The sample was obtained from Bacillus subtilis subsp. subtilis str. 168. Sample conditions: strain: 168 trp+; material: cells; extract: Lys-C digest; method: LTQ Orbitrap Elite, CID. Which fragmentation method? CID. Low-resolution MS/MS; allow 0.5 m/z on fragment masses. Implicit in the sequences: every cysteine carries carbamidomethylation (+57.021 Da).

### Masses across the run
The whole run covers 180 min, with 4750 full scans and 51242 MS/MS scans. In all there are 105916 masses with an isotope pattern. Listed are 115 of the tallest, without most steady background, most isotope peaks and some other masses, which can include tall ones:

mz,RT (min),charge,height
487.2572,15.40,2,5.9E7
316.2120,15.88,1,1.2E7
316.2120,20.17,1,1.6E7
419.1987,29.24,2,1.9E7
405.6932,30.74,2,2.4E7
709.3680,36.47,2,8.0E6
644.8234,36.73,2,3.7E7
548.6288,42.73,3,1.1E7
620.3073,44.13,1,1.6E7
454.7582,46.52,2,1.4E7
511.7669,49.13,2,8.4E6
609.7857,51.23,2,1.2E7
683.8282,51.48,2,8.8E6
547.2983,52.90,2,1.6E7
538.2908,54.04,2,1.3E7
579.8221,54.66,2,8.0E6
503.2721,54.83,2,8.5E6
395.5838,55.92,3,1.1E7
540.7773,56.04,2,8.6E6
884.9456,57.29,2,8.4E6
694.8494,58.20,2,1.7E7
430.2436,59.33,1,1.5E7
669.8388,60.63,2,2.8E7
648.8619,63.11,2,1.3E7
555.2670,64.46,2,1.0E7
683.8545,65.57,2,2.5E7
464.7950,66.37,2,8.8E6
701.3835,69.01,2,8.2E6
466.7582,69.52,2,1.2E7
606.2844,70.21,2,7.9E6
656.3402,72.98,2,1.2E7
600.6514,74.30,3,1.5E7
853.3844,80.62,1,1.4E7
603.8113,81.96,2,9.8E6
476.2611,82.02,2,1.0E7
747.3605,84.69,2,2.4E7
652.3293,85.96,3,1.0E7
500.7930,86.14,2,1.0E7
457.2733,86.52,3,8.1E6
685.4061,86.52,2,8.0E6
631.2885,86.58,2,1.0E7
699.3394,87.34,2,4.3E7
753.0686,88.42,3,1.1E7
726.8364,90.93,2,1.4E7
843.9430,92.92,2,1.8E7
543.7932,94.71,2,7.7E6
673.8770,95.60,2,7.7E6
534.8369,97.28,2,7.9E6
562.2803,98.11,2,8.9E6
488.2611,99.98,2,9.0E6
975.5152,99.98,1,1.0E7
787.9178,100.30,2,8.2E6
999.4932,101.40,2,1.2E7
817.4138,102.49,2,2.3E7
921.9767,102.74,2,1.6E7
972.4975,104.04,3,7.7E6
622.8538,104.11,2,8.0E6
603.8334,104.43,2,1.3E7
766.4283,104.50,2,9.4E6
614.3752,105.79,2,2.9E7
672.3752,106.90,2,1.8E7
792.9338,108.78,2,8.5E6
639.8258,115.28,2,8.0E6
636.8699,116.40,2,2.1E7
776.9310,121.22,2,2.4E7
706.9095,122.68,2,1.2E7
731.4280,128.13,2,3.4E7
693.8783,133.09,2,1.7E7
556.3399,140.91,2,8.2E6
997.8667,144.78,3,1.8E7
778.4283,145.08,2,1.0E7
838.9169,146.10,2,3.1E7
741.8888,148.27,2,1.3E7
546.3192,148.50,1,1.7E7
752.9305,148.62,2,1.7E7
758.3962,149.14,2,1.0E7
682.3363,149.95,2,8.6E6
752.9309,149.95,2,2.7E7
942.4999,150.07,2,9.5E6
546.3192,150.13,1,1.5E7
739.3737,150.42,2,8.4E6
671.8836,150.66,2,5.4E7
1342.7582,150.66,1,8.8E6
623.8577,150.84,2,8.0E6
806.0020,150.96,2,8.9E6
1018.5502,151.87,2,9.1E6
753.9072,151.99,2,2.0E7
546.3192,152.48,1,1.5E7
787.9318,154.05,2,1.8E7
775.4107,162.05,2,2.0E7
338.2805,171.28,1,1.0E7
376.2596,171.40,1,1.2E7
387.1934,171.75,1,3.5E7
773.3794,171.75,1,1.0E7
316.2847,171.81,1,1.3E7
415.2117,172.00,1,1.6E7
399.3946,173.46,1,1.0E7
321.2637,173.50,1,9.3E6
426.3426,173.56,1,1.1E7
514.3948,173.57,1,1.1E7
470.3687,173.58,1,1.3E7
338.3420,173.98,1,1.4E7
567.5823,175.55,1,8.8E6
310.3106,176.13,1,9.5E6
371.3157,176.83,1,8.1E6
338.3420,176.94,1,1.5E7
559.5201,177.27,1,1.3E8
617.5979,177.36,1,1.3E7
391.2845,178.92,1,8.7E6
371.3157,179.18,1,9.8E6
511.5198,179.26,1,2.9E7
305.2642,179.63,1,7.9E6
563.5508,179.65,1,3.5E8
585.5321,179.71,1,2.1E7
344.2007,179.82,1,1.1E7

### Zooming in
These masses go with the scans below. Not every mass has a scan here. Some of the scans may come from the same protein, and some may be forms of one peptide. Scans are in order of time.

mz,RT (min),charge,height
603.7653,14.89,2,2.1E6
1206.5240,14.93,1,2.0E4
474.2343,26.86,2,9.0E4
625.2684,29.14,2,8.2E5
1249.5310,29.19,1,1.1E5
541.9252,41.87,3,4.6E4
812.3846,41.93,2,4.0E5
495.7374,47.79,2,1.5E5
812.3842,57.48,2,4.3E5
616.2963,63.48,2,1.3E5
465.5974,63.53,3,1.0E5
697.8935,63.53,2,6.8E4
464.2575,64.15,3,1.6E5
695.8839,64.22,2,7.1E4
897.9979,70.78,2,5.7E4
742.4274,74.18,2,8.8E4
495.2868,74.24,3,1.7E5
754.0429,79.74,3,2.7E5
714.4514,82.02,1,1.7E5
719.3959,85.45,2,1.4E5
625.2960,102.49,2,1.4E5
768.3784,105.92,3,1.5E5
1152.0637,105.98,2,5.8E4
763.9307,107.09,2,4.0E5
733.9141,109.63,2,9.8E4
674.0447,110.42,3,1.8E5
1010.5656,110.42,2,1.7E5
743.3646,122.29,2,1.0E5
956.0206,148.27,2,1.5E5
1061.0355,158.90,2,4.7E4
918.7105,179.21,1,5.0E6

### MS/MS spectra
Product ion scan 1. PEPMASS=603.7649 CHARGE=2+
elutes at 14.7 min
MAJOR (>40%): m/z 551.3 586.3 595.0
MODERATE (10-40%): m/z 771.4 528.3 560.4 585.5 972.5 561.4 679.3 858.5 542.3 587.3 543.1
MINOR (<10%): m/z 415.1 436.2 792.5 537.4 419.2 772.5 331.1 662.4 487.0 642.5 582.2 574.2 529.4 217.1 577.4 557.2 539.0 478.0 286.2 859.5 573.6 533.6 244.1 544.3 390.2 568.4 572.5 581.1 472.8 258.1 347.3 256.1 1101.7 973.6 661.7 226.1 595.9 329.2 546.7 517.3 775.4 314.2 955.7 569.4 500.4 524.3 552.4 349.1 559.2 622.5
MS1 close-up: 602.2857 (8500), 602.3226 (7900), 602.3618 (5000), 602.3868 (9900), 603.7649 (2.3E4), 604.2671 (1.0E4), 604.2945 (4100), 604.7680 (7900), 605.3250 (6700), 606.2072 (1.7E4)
Best match: REEIGGESNES
Probability: 99%
Lower-ranked matches: n/a
Identified fragments:
ion	m/z
y2-H2O	217.1
b2	286.2
y3-H2O	331.1
b3	415.1
y4-NH3	419.2
y4	436.2
b4	528.3
b4 M+1	529.4
b10 2+	551.3
b5-NH3	568.4
b5	585.5
precursor-H2O 2+	595.0
b6	642.5
y7-NH3	662.4
y7	679.3
b7	771.4
b7 M+1	772.5
y8	792.5
b8	858.5
b8 M+1	859.5
b9	972.5
b9 M+1	973.6

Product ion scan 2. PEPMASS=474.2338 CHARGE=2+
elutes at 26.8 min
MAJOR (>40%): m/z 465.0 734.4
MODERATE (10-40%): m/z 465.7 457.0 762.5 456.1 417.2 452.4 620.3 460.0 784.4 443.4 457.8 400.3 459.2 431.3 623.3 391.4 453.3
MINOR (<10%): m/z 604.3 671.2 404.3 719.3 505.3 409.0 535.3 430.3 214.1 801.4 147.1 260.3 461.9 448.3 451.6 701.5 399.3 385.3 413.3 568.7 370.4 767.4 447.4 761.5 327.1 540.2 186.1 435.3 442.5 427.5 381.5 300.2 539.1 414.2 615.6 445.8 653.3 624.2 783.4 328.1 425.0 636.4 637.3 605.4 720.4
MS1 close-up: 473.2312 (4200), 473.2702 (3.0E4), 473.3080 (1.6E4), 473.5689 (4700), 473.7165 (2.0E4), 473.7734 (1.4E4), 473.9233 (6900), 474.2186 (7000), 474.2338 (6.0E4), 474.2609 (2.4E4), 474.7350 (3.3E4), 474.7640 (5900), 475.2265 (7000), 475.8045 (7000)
Best match: GGVNDNMIK
Probability: 99%
Lower-ranked matches: n/a
Identified fragments:
ion	m/z
y1	147.1
a3	186.1
b3	214.1
y2	260.3
a4	300.2
y7 2+	417.2
y8 2+	445.8
precursor-H2O 2+	465.0
y4	505.3
b6-NH3	540.2
y5	620.3
b7-NH3	671.2
y6	734.4
b8-H2O	783.4
b8-NH3	784.4
b8	801.4

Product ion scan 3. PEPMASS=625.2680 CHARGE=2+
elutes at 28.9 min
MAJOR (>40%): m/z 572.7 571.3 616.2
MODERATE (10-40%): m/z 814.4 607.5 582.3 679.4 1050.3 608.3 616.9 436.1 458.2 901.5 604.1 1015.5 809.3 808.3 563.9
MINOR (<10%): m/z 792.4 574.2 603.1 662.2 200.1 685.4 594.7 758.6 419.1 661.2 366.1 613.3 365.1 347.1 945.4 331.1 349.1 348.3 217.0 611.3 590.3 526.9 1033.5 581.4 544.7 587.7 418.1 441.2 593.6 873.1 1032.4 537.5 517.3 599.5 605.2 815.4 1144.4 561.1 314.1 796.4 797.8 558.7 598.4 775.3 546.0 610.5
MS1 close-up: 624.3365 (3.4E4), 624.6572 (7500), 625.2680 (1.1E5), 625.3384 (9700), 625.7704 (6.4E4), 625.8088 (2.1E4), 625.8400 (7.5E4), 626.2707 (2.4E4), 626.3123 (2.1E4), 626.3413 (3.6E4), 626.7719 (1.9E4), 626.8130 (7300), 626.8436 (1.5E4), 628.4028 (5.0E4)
Against scan 1, the neutral mass is about 43.01 Da heavier. Recurring here: that scan's y4, y7 and y8. Shifted by that mass: that scan's b3 to 458.2, b4 to 571.3, b6 to 685.4, b7 to 814.4, b8 to 901.5.
Best match: [Carbamyl]-REEIGGESNES
Probability: 90%
Lower-ranked matches: n/a
Identified fragments:
ion	m/z
b1	200.1
y3-H2O	331.1
y3	349.1
y4-H2O	418.1
y4-NH3	419.1
y4	436.1
b3-NH3	441.2
b3	458.2
b10-H2O 2+	563.9
b4	571.3
b10 2+	572.7
b5-NH3	611.3
precursor-H2O 2+	616.2
y7-H2O	661.2
y7-NH3	662.2
y7	679.4
b6	685.4
y8-NH3	775.3
y8	792.4
b7-H2O	796.4
b7	814.4
b7 M+1	815.4
b8	901.5
b9	1015.5
y10-H2O	1032.4
y10	1050.3
b10	1144.4

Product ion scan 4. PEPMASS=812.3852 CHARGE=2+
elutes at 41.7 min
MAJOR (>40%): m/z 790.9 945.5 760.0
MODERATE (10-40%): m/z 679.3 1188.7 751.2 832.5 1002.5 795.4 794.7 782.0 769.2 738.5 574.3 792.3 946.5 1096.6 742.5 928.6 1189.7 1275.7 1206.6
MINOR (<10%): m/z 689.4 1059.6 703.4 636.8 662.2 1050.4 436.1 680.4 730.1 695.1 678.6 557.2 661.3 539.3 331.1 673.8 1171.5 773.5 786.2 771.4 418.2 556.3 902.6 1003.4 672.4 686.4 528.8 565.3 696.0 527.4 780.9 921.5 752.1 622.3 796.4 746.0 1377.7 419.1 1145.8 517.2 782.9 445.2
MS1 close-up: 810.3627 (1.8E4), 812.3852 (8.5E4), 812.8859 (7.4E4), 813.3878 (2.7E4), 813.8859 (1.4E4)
Against scan 3, the neutral mass is about 374.23 Da heavier. Recurring here: that scan's y4, y7, y8 and y10. Shifted by that mass: that scan's b1 to 574.3 (b4 here), b3 to 832.5 (b6 here), b4 to 945.5 (b7 here), b6 to 1059.6 (b9 here), b7 to 1188.7 (b10 here).
Best match: FVK[Carbamyl]REEIGGESNES
Probability: 90%
Lower-ranked matches: n/a
Identified fragments:
ion	m/z
y3-H2O	331.1
b3	418.2
y4	436.1
b4-H2O	556.3
b4-NH3	557.2
y5	565.3
b4	574.3
y6	622.3
y7-H2O	661.3
y7-NH3	662.2
y7	679.3
y7 M+1	680.4
b5-NH3	686.4
y12 2+	689.4
b5	703.4
b13 2+	760.0
y8	792.3
b6	832.5
y9	921.5
b7-NH3	928.6
b7	945.5
b7 M+1	946.5
b8	1002.5
b8 M+1	1003.4
y10	1050.4
b9	1059.6
b10	1188.7
b10 M+1	1189.7
y11	1206.6
b11	1275.7
y12	1377.7

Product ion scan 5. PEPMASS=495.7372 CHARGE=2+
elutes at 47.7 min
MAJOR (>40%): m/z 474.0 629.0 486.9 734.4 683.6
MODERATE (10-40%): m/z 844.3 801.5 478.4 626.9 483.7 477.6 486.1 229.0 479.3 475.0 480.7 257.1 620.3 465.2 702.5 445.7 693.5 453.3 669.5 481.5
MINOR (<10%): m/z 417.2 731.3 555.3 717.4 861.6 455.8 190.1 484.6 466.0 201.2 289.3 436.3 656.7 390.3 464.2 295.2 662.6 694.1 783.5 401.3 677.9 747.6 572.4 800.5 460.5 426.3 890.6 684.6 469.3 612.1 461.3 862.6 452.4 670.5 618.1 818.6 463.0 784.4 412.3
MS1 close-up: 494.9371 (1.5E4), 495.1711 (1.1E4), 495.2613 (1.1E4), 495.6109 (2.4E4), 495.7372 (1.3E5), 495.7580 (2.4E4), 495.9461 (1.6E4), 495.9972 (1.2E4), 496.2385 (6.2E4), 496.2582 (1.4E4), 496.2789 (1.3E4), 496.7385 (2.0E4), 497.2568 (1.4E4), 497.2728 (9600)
Relative to scan 2, the neutral mass is about 43.01 Da heavier. The peaks in common include scan 2's y5, y6, y7 2+ and y8 2+. Shifted by that mass: that scan's b3 to 257.1, b8 to 844.3.
Best match: [Carbamyl]-GGVNDNMIK
Probability: 85%
Lower-ranked matches: other (15%)
Identified fragments:
ion	m/z
a3	229.0
b3	257.1
y7 2+	417.2
y8 2+	445.7
b5	486.1
precursor-H2O 2+	486.9
y5	620.3
b7	731.3
y6	734.4
b8	844.3

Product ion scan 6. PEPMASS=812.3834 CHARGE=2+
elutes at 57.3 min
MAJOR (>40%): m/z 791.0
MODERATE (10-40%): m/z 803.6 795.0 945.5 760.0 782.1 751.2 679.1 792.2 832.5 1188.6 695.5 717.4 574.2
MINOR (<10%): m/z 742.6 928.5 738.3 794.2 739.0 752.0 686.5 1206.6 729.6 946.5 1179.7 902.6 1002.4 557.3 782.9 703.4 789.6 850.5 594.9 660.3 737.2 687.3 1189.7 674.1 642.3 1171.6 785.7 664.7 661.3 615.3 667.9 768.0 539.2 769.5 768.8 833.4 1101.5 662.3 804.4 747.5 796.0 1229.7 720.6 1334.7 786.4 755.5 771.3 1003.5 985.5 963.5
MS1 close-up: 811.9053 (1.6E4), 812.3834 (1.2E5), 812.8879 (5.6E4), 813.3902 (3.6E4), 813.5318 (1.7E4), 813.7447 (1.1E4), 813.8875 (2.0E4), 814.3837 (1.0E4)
The same precursor as scan 4, but 16 min later. A modification may sit on another residue here, which would move the fragments between the two sites. The peaks in common include that scan's b5, b6, b7, b8, b10, b13 2+, y7 and y11.
Best match: [Carbamyl]-FVKREEIGGESNES
Probability: 80%
Lower-ranked matches: other (20%)
Identified fragments:
ion	m/z
b4-NH3	557.3
b4	574.2
y7	679.1
b12 2+	695.5
b5	703.4
y13 2+	717.4
b13 2+	760.0
precursor-H2O 2+	803.6
b6	832.5
b6 M+1	833.4
b7-NH3	928.5
b7	945.5
b7 M+1	946.5
b8-NH3	985.5
b8	1002.4
b8 M+1	1003.5
b10-NH3	1171.6
b10	1188.6
b10 M+1	1189.7
y11	1206.6
y12	1334.7

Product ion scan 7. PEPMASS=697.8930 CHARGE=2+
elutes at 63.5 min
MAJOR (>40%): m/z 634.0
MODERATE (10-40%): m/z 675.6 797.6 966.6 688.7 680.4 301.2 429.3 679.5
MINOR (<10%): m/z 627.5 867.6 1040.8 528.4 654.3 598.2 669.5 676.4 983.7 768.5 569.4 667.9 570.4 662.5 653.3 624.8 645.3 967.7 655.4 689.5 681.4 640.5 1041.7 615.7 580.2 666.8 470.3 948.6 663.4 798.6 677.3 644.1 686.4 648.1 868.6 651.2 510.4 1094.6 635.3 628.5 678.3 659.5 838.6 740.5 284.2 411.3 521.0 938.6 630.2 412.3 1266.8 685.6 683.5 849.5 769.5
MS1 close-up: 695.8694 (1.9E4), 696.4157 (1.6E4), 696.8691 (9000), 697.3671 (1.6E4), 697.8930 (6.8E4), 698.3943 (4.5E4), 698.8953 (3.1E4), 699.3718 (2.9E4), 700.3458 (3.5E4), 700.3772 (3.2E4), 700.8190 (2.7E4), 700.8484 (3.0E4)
Best match: GAPEGWVAVVKPGK
Probability: 99%
Lower-ranked matches: n/a
Identified fragments:
ion	m/z
y3-NH3	284.2
y3	301.2
y4	429.3
y5-H2O	510.4
y10 2+	521.0
y5	528.4
y6	627.5
y6 M+1	628.5
y12 2+	634.0
b7-H2O	679.5
precursor-H2O 2+	688.7
a8	740.5
b8	768.5
b8 M+1	769.5
y8	797.6
y8 M+1	798.6
b9-H2O	849.5
b9	867.6
b9 M+1	868.6
a10	938.6
b10-H2O	948.6
b10	966.6
b10 M+1	967.7
y9	983.7
y10	1040.8
y10 M+1	1041.7
b11	1094.6
y12	1266.8

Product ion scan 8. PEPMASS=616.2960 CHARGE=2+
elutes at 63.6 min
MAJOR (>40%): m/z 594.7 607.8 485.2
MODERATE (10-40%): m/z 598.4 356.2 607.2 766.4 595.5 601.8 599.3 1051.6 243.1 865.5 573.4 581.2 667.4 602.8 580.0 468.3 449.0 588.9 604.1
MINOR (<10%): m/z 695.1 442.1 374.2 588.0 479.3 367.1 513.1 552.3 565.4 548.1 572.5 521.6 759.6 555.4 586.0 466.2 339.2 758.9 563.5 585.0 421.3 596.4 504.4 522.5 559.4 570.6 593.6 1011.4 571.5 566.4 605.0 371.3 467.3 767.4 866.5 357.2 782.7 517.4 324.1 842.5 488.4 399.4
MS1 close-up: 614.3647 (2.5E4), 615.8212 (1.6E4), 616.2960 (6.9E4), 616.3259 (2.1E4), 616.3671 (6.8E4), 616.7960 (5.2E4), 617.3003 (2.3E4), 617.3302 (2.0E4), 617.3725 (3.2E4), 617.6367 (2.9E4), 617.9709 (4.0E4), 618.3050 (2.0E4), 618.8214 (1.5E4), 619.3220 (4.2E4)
Best match: [Carbamyl]-HWVVYNADGK
Probability: 90%
Lower-ranked matches: n/a
Identified fragments:
ion	m/z
a2	339.2
b2	367.1
b3	466.2
y5	504.4
b4	565.4
precursor-H2O 2+	607.2
y6	667.4
y7	766.4
y7 M+1	767.4
b6	842.5
y8	865.5
y8 M+1	866.5
b8-NH3	1011.4
y9	1051.6

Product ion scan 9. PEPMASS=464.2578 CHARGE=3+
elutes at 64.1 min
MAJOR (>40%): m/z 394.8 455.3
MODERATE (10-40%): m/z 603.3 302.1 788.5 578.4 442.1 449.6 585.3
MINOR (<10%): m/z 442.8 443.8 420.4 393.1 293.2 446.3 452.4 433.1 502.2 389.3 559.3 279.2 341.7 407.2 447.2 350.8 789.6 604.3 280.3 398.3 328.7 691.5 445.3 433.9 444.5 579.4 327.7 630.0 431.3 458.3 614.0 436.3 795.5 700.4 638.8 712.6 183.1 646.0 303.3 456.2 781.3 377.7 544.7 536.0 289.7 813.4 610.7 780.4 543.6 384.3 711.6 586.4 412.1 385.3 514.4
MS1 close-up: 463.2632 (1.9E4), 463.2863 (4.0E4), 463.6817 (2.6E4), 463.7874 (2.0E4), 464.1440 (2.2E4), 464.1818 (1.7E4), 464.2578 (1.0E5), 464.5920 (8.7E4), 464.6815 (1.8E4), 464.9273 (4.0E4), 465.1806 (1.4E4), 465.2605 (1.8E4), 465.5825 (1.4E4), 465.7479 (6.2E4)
Best match: [Carbamyl]-AHHLTPIFQVGK
Probability: 90%
Lower-ranked matches: n/a
Identified fragments:
ion	m/z
b5 2+	302.1
b6 2+	350.8
b3	389.3
y7 2+	394.8
b7 2+	407.2
y4	431.3
y8 2+	445.3
b4	502.2
y5	578.4
y5 M+1	579.4
b5-H2O or b10-H2O 2+	585.3
b5	603.3
b5 M+1	604.3
y6	691.5
b6	700.4
y7	788.5
y7 M+1	789.6
b7-H2O	795.5
b7	813.4

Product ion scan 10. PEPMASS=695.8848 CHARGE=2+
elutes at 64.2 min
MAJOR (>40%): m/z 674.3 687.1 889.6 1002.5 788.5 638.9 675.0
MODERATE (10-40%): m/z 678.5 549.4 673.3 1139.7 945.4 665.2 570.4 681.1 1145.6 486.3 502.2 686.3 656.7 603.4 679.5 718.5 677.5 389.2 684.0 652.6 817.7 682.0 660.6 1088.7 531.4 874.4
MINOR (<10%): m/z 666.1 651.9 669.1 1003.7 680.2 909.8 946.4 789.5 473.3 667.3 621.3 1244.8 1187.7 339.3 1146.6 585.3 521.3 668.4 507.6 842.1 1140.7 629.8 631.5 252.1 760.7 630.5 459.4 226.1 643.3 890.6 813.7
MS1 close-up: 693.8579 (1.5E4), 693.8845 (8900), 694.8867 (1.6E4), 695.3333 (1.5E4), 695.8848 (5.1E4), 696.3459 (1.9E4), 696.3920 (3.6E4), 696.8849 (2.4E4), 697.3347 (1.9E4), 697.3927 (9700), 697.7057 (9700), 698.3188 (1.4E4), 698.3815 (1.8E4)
Same neutral mass as scan 9, in a different charge state and at about the same time. Shared peaks include that scan's b3, b4, b5 and y7.
Best match: [Carbamyl]-AHHLTPIFQVGK
Probability: 75%
Lower-ranked matches: other (25%)
Identified fragments:
ion	m/z
b2	252.1
b3	389.2
b4	502.2
y10 2+	570.4
b5-H2O	585.3
b5	603.4
y11 2+	638.9
precursor-H2O 2+	687.1
y7	788.5
y7 M+1	789.5
y8	889.6
y8 M+1	890.6
y9	1002.5
y9 M+1	1003.7
b9	1088.7
y10	1139.7
y10 M+1	1140.7
b10	1187.7
b11	1244.8

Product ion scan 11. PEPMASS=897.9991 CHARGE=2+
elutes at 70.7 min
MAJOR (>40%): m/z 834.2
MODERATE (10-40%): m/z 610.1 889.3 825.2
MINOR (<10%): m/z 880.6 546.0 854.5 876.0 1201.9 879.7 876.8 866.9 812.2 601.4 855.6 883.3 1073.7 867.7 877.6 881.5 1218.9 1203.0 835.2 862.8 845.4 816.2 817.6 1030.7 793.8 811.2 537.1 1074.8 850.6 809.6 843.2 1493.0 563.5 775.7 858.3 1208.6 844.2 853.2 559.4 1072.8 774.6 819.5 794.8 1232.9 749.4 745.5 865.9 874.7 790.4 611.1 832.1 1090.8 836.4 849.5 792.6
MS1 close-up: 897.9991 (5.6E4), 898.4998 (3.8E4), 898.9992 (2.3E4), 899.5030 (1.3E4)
Best match: unassigned

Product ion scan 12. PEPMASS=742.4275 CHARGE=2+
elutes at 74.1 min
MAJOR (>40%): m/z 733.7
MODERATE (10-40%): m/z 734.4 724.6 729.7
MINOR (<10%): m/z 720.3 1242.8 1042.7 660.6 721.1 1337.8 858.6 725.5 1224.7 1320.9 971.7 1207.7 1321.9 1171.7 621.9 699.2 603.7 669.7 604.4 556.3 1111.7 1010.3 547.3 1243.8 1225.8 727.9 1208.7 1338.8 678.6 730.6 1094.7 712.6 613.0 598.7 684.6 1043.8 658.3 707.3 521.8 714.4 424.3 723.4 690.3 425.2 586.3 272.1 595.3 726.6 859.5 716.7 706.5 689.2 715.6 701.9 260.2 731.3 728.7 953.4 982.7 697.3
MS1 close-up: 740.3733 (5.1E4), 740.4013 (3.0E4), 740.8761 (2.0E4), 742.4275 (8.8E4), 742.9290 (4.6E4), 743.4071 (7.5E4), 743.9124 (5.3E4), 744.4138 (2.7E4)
Best match: QIAEALEARELIK
Probability: 99%
Lower-ranked matches: n/a
Identified fragments:
ion	m/z
b4-H2O	424.3
y11 2+	621.9
y12 2+	678.6
y6	729.7
y6 M+1	730.6
precursor-H2O 2+	733.7
y7	858.6
y7 M+1	859.5
y8	971.7
y9	1042.7
y9 M+1	1043.8
b10-NH3	1094.7
b10	1111.7
y10	1171.7
b11-NH3	1207.7
b11-NH3 M+1	1208.7
b11	1224.7
y11	1242.8
y11 M+1	1243.8
b12-NH3	1320.9
b12-NH3 M+1	1321.9

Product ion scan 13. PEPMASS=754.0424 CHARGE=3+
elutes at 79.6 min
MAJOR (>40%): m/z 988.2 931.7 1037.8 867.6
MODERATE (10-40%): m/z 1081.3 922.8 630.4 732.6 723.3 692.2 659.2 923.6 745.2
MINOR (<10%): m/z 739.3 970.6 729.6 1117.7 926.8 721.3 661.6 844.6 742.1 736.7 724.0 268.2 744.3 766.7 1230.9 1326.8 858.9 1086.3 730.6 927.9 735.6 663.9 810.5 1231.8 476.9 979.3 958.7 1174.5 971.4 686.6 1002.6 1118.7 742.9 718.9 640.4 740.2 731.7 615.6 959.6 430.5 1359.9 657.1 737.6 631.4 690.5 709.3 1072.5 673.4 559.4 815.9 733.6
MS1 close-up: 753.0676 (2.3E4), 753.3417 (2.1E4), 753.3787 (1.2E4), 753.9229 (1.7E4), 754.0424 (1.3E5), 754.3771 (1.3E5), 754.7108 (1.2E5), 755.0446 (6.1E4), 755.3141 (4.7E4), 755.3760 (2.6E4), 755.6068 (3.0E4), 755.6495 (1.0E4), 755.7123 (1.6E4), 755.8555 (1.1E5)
Best match: VSVLQNCEEDKNDVAEALVK
Probability: 99%
Lower-ranked matches: n/a
Identified fragments:
ion	m/z
b3-H2O	268.2
y4	430.5
y5	559.4
y6	630.4
y6 M+1	631.4
y17 3+	659.2
y18 3+	692.2
y7	729.6
b13 2+	766.7
y14 2+	810.5
b14 2+	815.9
y8	844.6
y15 2+	867.6
y16-H2O 2+	922.8
y16 2+	931.7
y9	958.7
y9 M+1	959.6
y17 2+	988.2
y18 2+	1037.8
y19 2+	1081.3
b10	1174.5

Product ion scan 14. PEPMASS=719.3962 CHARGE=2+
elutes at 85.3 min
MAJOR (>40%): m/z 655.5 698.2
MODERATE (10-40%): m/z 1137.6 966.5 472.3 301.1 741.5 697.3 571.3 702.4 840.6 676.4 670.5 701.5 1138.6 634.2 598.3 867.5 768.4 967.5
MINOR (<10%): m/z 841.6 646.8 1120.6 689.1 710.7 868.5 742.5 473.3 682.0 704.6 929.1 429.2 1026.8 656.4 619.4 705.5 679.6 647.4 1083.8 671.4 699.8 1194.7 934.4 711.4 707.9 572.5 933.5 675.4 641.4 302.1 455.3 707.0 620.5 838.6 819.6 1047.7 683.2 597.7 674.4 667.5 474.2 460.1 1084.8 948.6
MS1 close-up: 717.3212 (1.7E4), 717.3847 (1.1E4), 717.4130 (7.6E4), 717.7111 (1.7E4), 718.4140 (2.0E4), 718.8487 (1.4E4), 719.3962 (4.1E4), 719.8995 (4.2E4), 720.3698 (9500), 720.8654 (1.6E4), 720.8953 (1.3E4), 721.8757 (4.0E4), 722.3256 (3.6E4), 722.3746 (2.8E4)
Relative to scan 7, the neutral mass is about 43.01 Da heavier. Shared peaks include scan 7's b8, b9, b10 and y3. Moved by the same mass: that scan's b11 to 1137.6, y4 to 472.3, y5 to 571.3, y6 to 670.5, y8 to 840.6.
Best match: GAPEGWVAVVK[Carbamyl]PGK
Probability: 90%
Lower-ranked matches: n/a
Identified fragments:
ion	m/z
y3	301.1
y4-NH3	455.3
y4	472.3
y4 M+1	473.3
y5	571.3
y5 M+1	572.5
b6	598.3
y12 2+	655.5
y6	670.5
y6 M+1	671.4
b7	697.3
y7	741.5
y7 M+1	742.5
b8	768.4
y8	840.6
y8 M+1	841.6
b9	867.5
b9 M+1	868.5
b10-H2O	948.6
b10	966.5
b10 M+1	967.5
y9	1026.8
y10	1083.8
y10 M+1	1084.8
b11-NH3	1120.6
b11	1137.6
b11 M+1	1138.6
y11-H2O	1194.7

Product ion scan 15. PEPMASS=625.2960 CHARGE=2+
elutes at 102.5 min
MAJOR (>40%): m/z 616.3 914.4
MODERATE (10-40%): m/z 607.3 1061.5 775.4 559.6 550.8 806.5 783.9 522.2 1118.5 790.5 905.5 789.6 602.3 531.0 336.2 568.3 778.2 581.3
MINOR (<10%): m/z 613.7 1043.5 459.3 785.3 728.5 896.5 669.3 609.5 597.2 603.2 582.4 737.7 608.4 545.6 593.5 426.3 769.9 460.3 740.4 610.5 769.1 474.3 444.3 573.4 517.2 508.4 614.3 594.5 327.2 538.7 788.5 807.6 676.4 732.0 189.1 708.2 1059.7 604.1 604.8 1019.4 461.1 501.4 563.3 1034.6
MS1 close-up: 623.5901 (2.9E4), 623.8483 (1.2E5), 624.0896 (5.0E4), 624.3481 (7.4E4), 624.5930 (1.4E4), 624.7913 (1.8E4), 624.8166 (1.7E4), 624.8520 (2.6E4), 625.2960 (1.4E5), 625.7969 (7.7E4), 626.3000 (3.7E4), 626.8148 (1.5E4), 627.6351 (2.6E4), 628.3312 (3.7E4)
Best match: GGTEVHFGEFGI
Probability: 99%
Lower-ranked matches: n/a
Identified fragments:
ion	m/z
y2	189.1
b4-H2O	327.2
y3	336.2
b5-H2O	426.3
b5	444.3
y5	522.2
y10-H2O 2+ or b11 2+	559.6
b6-H2O	563.3
y10 2+	568.3
b6	581.3
precursor-H2O 2+	616.3
y6	669.3
b8	785.3
y7-H2O	788.5
y7	806.5
y7 M+1	807.6
b9-H2O	896.5
y8	905.5
b9	914.4
y9	1034.6
b10-H2O	1043.5
b10	1061.5
b11	1118.5

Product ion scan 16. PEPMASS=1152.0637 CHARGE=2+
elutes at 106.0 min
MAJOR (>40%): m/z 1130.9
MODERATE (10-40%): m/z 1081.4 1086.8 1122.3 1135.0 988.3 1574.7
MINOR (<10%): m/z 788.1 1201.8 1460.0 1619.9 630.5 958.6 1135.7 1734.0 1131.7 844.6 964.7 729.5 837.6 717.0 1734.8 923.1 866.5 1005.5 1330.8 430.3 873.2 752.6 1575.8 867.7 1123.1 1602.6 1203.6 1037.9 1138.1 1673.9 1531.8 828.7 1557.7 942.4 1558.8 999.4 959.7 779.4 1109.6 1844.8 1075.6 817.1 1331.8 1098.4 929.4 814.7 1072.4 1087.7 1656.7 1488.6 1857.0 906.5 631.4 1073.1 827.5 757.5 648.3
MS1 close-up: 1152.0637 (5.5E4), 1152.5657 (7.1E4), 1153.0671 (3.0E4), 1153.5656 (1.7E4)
Compared with scan 13, the neutral mass is about 43.01 Da heavier. The peaks in common include that scan's y4, y6, y7, y9, y17 2+ and y19 2+. Moved by the same mass, divided by the ion's charge: scan 13's b13 2+ to 788.1.
Best match: [Carbamyl]-VSVLQNCEEDKNDVAEALVK
Probability: 85%
Lower-ranked matches: other (15%)
Identified fragments:
ion	m/z
y4	430.3
y6	630.5
y6 M+1	631.4
y7	729.5
b13 2+	788.1
b7-NH3	827.5
y9	958.6
y9 M+1	959.7
y17 2+	988.3
y19 2+	1081.4
y10	1086.8
y10 M+1	1087.7
y11	1201.8
y12	1330.8
y12 M+1	1331.8
y13	1460.0
b13-NH3	1557.7
b13-NH3 M+1	1558.8
b13	1574.7
b13 M+1	1575.8
y14	1619.9
b14	1673.9
y15	1734.0
y15 M+1	1734.8
b16-NH3	1857.0

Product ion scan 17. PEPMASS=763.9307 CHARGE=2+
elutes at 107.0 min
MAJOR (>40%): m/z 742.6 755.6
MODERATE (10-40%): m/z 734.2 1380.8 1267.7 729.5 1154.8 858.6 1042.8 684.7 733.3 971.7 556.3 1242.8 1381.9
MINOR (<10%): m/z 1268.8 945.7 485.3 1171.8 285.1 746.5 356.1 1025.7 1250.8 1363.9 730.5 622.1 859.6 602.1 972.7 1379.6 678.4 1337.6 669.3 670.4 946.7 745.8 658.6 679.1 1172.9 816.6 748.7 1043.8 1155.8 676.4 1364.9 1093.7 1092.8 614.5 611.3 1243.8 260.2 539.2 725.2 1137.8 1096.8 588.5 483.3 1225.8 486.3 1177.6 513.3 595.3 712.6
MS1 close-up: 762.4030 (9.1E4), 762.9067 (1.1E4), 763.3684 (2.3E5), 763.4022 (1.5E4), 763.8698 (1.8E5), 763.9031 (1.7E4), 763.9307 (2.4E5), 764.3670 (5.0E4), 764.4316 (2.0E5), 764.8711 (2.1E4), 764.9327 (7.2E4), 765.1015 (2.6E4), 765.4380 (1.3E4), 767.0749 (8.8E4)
Against scan 12, this peptide measures about 43.01 Da heavier. Shared peaks include scan 12's y6, y7, y8, y9, y10, y11, y11 2+ and y12 2+. Moved by the same mass: scan 12's b11 to 1267.7.
Best match: [Carbamyl]-QIAEALEARELIK
Probability: 90%
Lower-ranked matches: n/a
Identified fragments:
ion	m/z
y2	260.2
b2	285.1
b3	356.1
b4	485.3
b4 M+1	486.3
b5-NH3	539.2
b5	556.3
y11 2+	622.1
y5	658.6
y12 2+	678.4
y6-NH3	712.6
y6	729.5
y6 M+1	730.5
y7	858.6
y7 M+1	859.6
y8	971.7
y8 M+1	972.7
y9-NH3 or b9	1025.7
y9	1042.8
y9 M+1	1043.8
y10-NH3 or b10	1154.8
y10	1171.8
y10 M+1	1172.9
y11-NH3	1225.8
y11	1242.8
y11 M+1	1243.8
b11-NH3	1250.8
b11	1267.7
b11 M+1	1268.8
b12	1380.8
b12 M+1	1381.9

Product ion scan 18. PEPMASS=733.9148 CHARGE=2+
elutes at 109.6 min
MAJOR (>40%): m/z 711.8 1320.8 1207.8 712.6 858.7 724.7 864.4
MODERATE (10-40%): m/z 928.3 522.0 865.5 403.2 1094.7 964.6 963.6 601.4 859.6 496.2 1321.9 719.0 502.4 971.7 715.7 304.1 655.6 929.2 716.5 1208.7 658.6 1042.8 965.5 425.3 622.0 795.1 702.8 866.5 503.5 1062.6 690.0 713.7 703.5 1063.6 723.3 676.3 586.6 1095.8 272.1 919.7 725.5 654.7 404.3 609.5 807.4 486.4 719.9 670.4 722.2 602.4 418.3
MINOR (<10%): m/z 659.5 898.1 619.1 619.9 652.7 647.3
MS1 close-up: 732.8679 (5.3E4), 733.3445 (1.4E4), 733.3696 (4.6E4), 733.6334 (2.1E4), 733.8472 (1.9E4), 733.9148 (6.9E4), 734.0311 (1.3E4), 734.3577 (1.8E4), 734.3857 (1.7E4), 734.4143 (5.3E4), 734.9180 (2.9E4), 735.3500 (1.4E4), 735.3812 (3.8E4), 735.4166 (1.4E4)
Compared with scan 12, this peptide measures about 17.03 Da lighter. Shared peaks include scan 12's y7, y8, y9 and y11 2+. Shifted by that mass: that scan's b10 to 1094.7, b11 to 1207.8.
Best match: [Gln->pyro-Glu]-QIAEALEARELIK
Probability: 99%
Lower-ranked matches: n/a
Identified fragments:
ion	m/z
b4	425.3
y8 2+	486.4
b5	496.2
y4	502.4
y9 2+	522.0
y10 2+	586.6
b6	609.5
y11 2+	622.0
y5	658.6
y5 M+1	659.5
precursor-H2O 2+	724.7
y7	858.7
y7 M+1	859.6
y8	971.7
y9	1042.8
b10	1094.7
b10 M+1	1095.8
b11	1207.8
b11 M+1	1208.7
b12	1320.8
b12 M+1	1321.9

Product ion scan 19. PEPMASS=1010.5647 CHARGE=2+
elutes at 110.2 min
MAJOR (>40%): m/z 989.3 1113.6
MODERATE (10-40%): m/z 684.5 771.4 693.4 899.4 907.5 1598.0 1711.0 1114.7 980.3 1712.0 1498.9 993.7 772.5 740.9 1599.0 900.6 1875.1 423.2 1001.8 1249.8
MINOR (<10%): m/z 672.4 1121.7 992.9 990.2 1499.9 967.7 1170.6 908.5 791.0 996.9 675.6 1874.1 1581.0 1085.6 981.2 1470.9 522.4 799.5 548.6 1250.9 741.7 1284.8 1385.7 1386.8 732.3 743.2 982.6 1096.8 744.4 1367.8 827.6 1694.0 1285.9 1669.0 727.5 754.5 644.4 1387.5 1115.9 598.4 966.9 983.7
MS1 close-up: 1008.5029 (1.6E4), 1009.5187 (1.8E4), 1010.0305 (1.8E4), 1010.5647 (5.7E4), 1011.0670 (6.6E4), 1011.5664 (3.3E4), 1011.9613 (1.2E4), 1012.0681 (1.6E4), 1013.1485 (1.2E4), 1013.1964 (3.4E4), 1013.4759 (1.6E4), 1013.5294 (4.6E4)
Best match: [Carbamyl]-GSRSQLVQTIGNTIVLYK
Probability: 60%
Lower-ranked matches: other (40%)
Identified fragments:
ion	m/z
y3	423.2
y4	522.4
a6	644.4
b6	672.4
b13-H2O 2+	684.5
b13 2+	693.4
b7-NH3	754.5
b7	771.4
b7 M+1	772.5
b15 2+	799.5
b8	899.4
b8 M+1	900.6
y8	907.5
y8 M+1	908.5
b9-H2O	982.6
precursor-H2O 2+	1001.8
a10	1085.6
b10	1113.6
b10 M+1	1114.7
y10	1121.7
b11	1170.6
y11	1249.8
y11 M+1	1250.9
b12	1284.8
b12 M+1	1285.9
b13-H2O	1367.8
b13	1385.7
b13 M+1	1386.8
a14	1470.9
b14	1498.9
b14 M+1	1499.9
b15-NH3	1581.0
b15	1598.0
b15 M+1	1599.0
b16-NH3	1694.0
b16	1711.0
b16 M+1	1712.0
b17	1874.1
b17 M+1	1875.1

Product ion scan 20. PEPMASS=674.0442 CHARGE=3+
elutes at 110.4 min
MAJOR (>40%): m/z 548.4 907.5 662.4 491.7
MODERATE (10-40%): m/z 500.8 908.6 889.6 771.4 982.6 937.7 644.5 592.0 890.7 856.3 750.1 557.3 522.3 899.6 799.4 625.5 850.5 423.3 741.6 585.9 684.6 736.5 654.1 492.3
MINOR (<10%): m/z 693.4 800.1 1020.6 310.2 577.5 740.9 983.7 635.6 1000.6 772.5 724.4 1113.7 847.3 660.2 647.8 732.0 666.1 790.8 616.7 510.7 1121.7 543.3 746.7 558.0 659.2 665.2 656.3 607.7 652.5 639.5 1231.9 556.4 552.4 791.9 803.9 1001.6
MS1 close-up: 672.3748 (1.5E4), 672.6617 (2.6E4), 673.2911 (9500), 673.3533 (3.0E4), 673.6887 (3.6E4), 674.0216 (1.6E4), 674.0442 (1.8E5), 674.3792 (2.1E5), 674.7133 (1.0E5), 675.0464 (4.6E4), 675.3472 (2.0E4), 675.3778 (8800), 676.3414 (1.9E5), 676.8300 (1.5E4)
Best match: [Carbamyl]-GSRSQLVQTIGNTIVLYK
Probability: 70%
Lower-ranked matches: other (30%)
Identified fragments:
ion	m/z
y2	310.2
y3	423.3
b9-H2O 2+	491.7
b9 2+	500.8
y9 2+	510.7
y4	522.3
b10-H2O 2+	548.4
y10-H2O 2+	552.4
b10 2+	557.3
b11 2+	585.9
y11 2+	625.5
y5	635.6
y12-H2O 2+	666.1
b13-H2O 2+	684.6
b13 2+	693.4
y6	736.5
b14-H2O 2+	740.9
b14 2+	750.1
b7	771.4
b7 M+1	772.5
b15 2+	799.4
y7	850.5
b16 2+	856.3
b8	899.6
y8	907.5
y8 M+1	908.6
b17 2+	937.7
b9	1000.6
b9 M+1	1001.6
y9	1020.6
b10	1113.7
y10	1121.7

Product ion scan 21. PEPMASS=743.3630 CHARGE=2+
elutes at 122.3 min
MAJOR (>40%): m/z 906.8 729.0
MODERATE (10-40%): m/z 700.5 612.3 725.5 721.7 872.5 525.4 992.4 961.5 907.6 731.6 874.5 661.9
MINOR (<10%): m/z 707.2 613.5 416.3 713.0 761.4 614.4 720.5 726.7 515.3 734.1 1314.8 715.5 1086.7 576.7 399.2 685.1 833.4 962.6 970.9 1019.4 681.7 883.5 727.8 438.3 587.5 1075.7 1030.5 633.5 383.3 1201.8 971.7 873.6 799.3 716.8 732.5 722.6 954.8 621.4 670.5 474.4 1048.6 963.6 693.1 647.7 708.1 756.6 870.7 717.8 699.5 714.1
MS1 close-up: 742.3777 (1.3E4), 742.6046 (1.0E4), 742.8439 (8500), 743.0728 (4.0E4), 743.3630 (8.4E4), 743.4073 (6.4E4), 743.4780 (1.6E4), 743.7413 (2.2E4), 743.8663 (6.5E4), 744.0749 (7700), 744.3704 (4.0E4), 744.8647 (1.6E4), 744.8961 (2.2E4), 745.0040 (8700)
Best match: [Carbamyl]-QLDDVFLSSYQK
Probability: 90%
Lower-ranked matches: n/a
Identified fragments:
ion	m/z
b3-NH3	383.3
y3	438.3
b4	515.3
y4	525.4
y5	612.3
y5 M+1	613.5
y6	725.5
y6 M+1	726.7
b6	761.4
y7	872.5
y7 M+1	873.6
b7	874.5
b8	961.5
b8 M+1	962.6
b9-H2O	1030.5
b9	1048.6
y9	1086.7
y10	1201.8
y11	1314.8

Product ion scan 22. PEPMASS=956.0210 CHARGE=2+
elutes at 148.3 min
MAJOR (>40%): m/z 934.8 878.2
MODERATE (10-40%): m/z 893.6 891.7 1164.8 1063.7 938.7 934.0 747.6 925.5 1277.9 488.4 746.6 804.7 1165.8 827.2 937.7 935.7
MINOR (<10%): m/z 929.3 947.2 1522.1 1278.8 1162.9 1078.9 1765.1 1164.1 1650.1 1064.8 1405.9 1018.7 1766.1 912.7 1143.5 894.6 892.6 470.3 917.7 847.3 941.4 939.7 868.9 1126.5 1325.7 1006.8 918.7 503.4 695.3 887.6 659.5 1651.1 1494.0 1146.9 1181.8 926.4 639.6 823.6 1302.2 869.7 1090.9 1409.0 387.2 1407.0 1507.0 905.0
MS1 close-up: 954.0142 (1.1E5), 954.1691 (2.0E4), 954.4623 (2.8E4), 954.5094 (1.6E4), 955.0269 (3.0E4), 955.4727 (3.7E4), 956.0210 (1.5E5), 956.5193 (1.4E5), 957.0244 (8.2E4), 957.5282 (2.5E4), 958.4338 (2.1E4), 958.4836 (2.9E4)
Best match: [Carbamyl]-IFTTQLTGIFSRIQDK
Probability: 90%
Lower-ranked matches: n/a
Identified fragments:
ion	m/z
b3-H2O	387.2
b4-H2O	488.4
y4	503.4
y11 2+	639.6
y5	659.5
y6	746.6
b6	747.6
y14 2+	804.7
y15 2+	878.2
b8-H2O	887.6
y7	893.6
y7 M+1	894.6
precursor-H2O 2+	947.2
y8	1006.8
b9	1018.7
y9	1063.7
y9 M+1	1064.8
y10	1164.8
b10	1165.8
y11	1277.9
y11 M+1	1278.8
y12	1405.9
y12 M+1	1407.0
b12	1409.0
a13	1494.0
y13	1507.0
b13	1522.1
b14	1650.1
b14 M+1	1651.1
b15	1765.1
b15 M+1	1766.1

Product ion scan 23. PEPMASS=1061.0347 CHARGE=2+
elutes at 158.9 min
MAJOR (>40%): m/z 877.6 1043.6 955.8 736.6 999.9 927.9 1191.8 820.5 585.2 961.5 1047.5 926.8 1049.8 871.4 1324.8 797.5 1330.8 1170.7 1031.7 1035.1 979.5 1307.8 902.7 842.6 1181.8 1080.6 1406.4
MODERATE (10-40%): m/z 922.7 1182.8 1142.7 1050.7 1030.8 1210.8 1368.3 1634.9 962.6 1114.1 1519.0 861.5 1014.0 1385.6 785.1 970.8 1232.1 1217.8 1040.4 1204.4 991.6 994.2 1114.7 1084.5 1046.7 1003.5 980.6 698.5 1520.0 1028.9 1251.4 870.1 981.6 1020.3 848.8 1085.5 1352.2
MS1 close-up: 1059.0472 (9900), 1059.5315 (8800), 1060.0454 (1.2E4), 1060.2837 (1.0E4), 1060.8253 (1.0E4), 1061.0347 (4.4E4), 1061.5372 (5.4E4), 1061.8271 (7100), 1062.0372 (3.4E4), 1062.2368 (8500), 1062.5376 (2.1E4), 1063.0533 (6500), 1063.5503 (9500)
Best match: [Carbamyl]-SLLIDIVDETGSVSEEMLK
Probability: 35%
Lower-ranked matches: other (65%)
Identified fragments:
ion	m/z
b5	585.2
b6	698.5
y6	736.6
b7	797.5
y8	922.7
y9	979.5
y9 M+1	980.6
y10	1080.6
b10	1142.7
y12	1324.8
b13	1385.6

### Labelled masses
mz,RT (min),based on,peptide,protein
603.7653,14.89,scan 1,REEIGGESNES,rplP
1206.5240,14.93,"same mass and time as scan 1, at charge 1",REEIGGESNES,rplP
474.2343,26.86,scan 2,GGVNDNMIK,yqeI
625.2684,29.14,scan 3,[Carbamyl]-REEIGGESNES,rplP
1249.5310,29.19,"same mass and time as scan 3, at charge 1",[Carbamyl]-REEIGGESNES,rplP
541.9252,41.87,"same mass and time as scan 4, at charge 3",FVK[Carbamyl]REEIGGESNES,rplP
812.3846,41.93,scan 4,FVK[Carbamyl]REEIGGESNES,rplP
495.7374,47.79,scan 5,[Carbamyl]-GGVNDNMIK,yqeI
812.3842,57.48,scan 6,[Carbamyl]-FVKREEIGGESNES (uncertain),"rplP, if the peptide is right"
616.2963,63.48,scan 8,[Carbamyl]-HWVVYNADGK,galM
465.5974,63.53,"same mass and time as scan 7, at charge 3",GAPEGWVAVVKPGK,rplP
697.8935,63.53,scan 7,GAPEGWVAVVKPGK,rplP
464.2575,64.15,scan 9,[Carbamyl]-AHHLTPIFQVGK,yqeI
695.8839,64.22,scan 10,[Carbamyl]-AHHLTPIFQVGK (uncertain),"yqeI, if the peptide is right"
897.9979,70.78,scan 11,unlabelled,-
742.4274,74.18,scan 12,QIAEALEARELIK,yqeI
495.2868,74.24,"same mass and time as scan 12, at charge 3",QIAEALEARELIK,yqeI
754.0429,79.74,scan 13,VSVLQNCEEDKNDVAEALVK,yqeI
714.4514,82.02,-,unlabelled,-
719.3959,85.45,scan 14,GAPEGWVAVVK[Carbamyl]PGK,rplP
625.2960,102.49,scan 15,GGTEVHFGEFGI,rplP
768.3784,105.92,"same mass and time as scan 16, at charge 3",[Carbamyl]-VSVLQNCEEDKNDVAEALVK,yqeI
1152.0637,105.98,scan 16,[Carbamyl]-VSVLQNCEEDKNDVAEALVK,yqeI
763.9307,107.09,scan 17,[Carbamyl]-QIAEALEARELIK,yqeI
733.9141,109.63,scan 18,[Gln->pyro-Glu]-QIAEALEARELIK,yqeI
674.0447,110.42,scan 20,[Carbamyl]-GSRSQLVQTIGNTIVLYK (uncertain),"yqeI, if the peptide is right"
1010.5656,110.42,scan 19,[Carbamyl]-GSRSQLVQTIGNTIVLYK (uncertain),"yqeI, if the peptide is right"
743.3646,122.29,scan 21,[Carbamyl]-QLDDVFLSSYQK,galM
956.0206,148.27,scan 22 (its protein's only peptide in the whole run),[Carbamyl]-IFTTQLTGIFSRIQDK,ywjG (rests on one peptide)
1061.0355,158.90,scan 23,[Carbamyl]-SLLIDIVDETGSVSEEMLK (only a guess),"ybeY, if the peptide is right"
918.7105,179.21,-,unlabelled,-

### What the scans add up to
- Scans 1, 3, 4, 7, 14 and 15: 4 peptides of Large ribosomal subunit protein uL16 (rplP, P14577). These scans cover residues 23-34, 88-101 and 131-144 of its 144 residues. Scan 6 may belong here too.
- Scans 2, 5, 9, 12, 13, 16, 17 and 18: 4 peptides of Probable RNA-binding protein YqeI (yqeI, P54454). These scans cover residues 14-67 of its 96 residues. Scans 10, 19 and 20 may belong here too.
- Scans 8 and 21: 2 peptides of Aldose 1-epimerase (galM, P39840). These scans cover residues 228-239 and 267-276 of its 325 residues.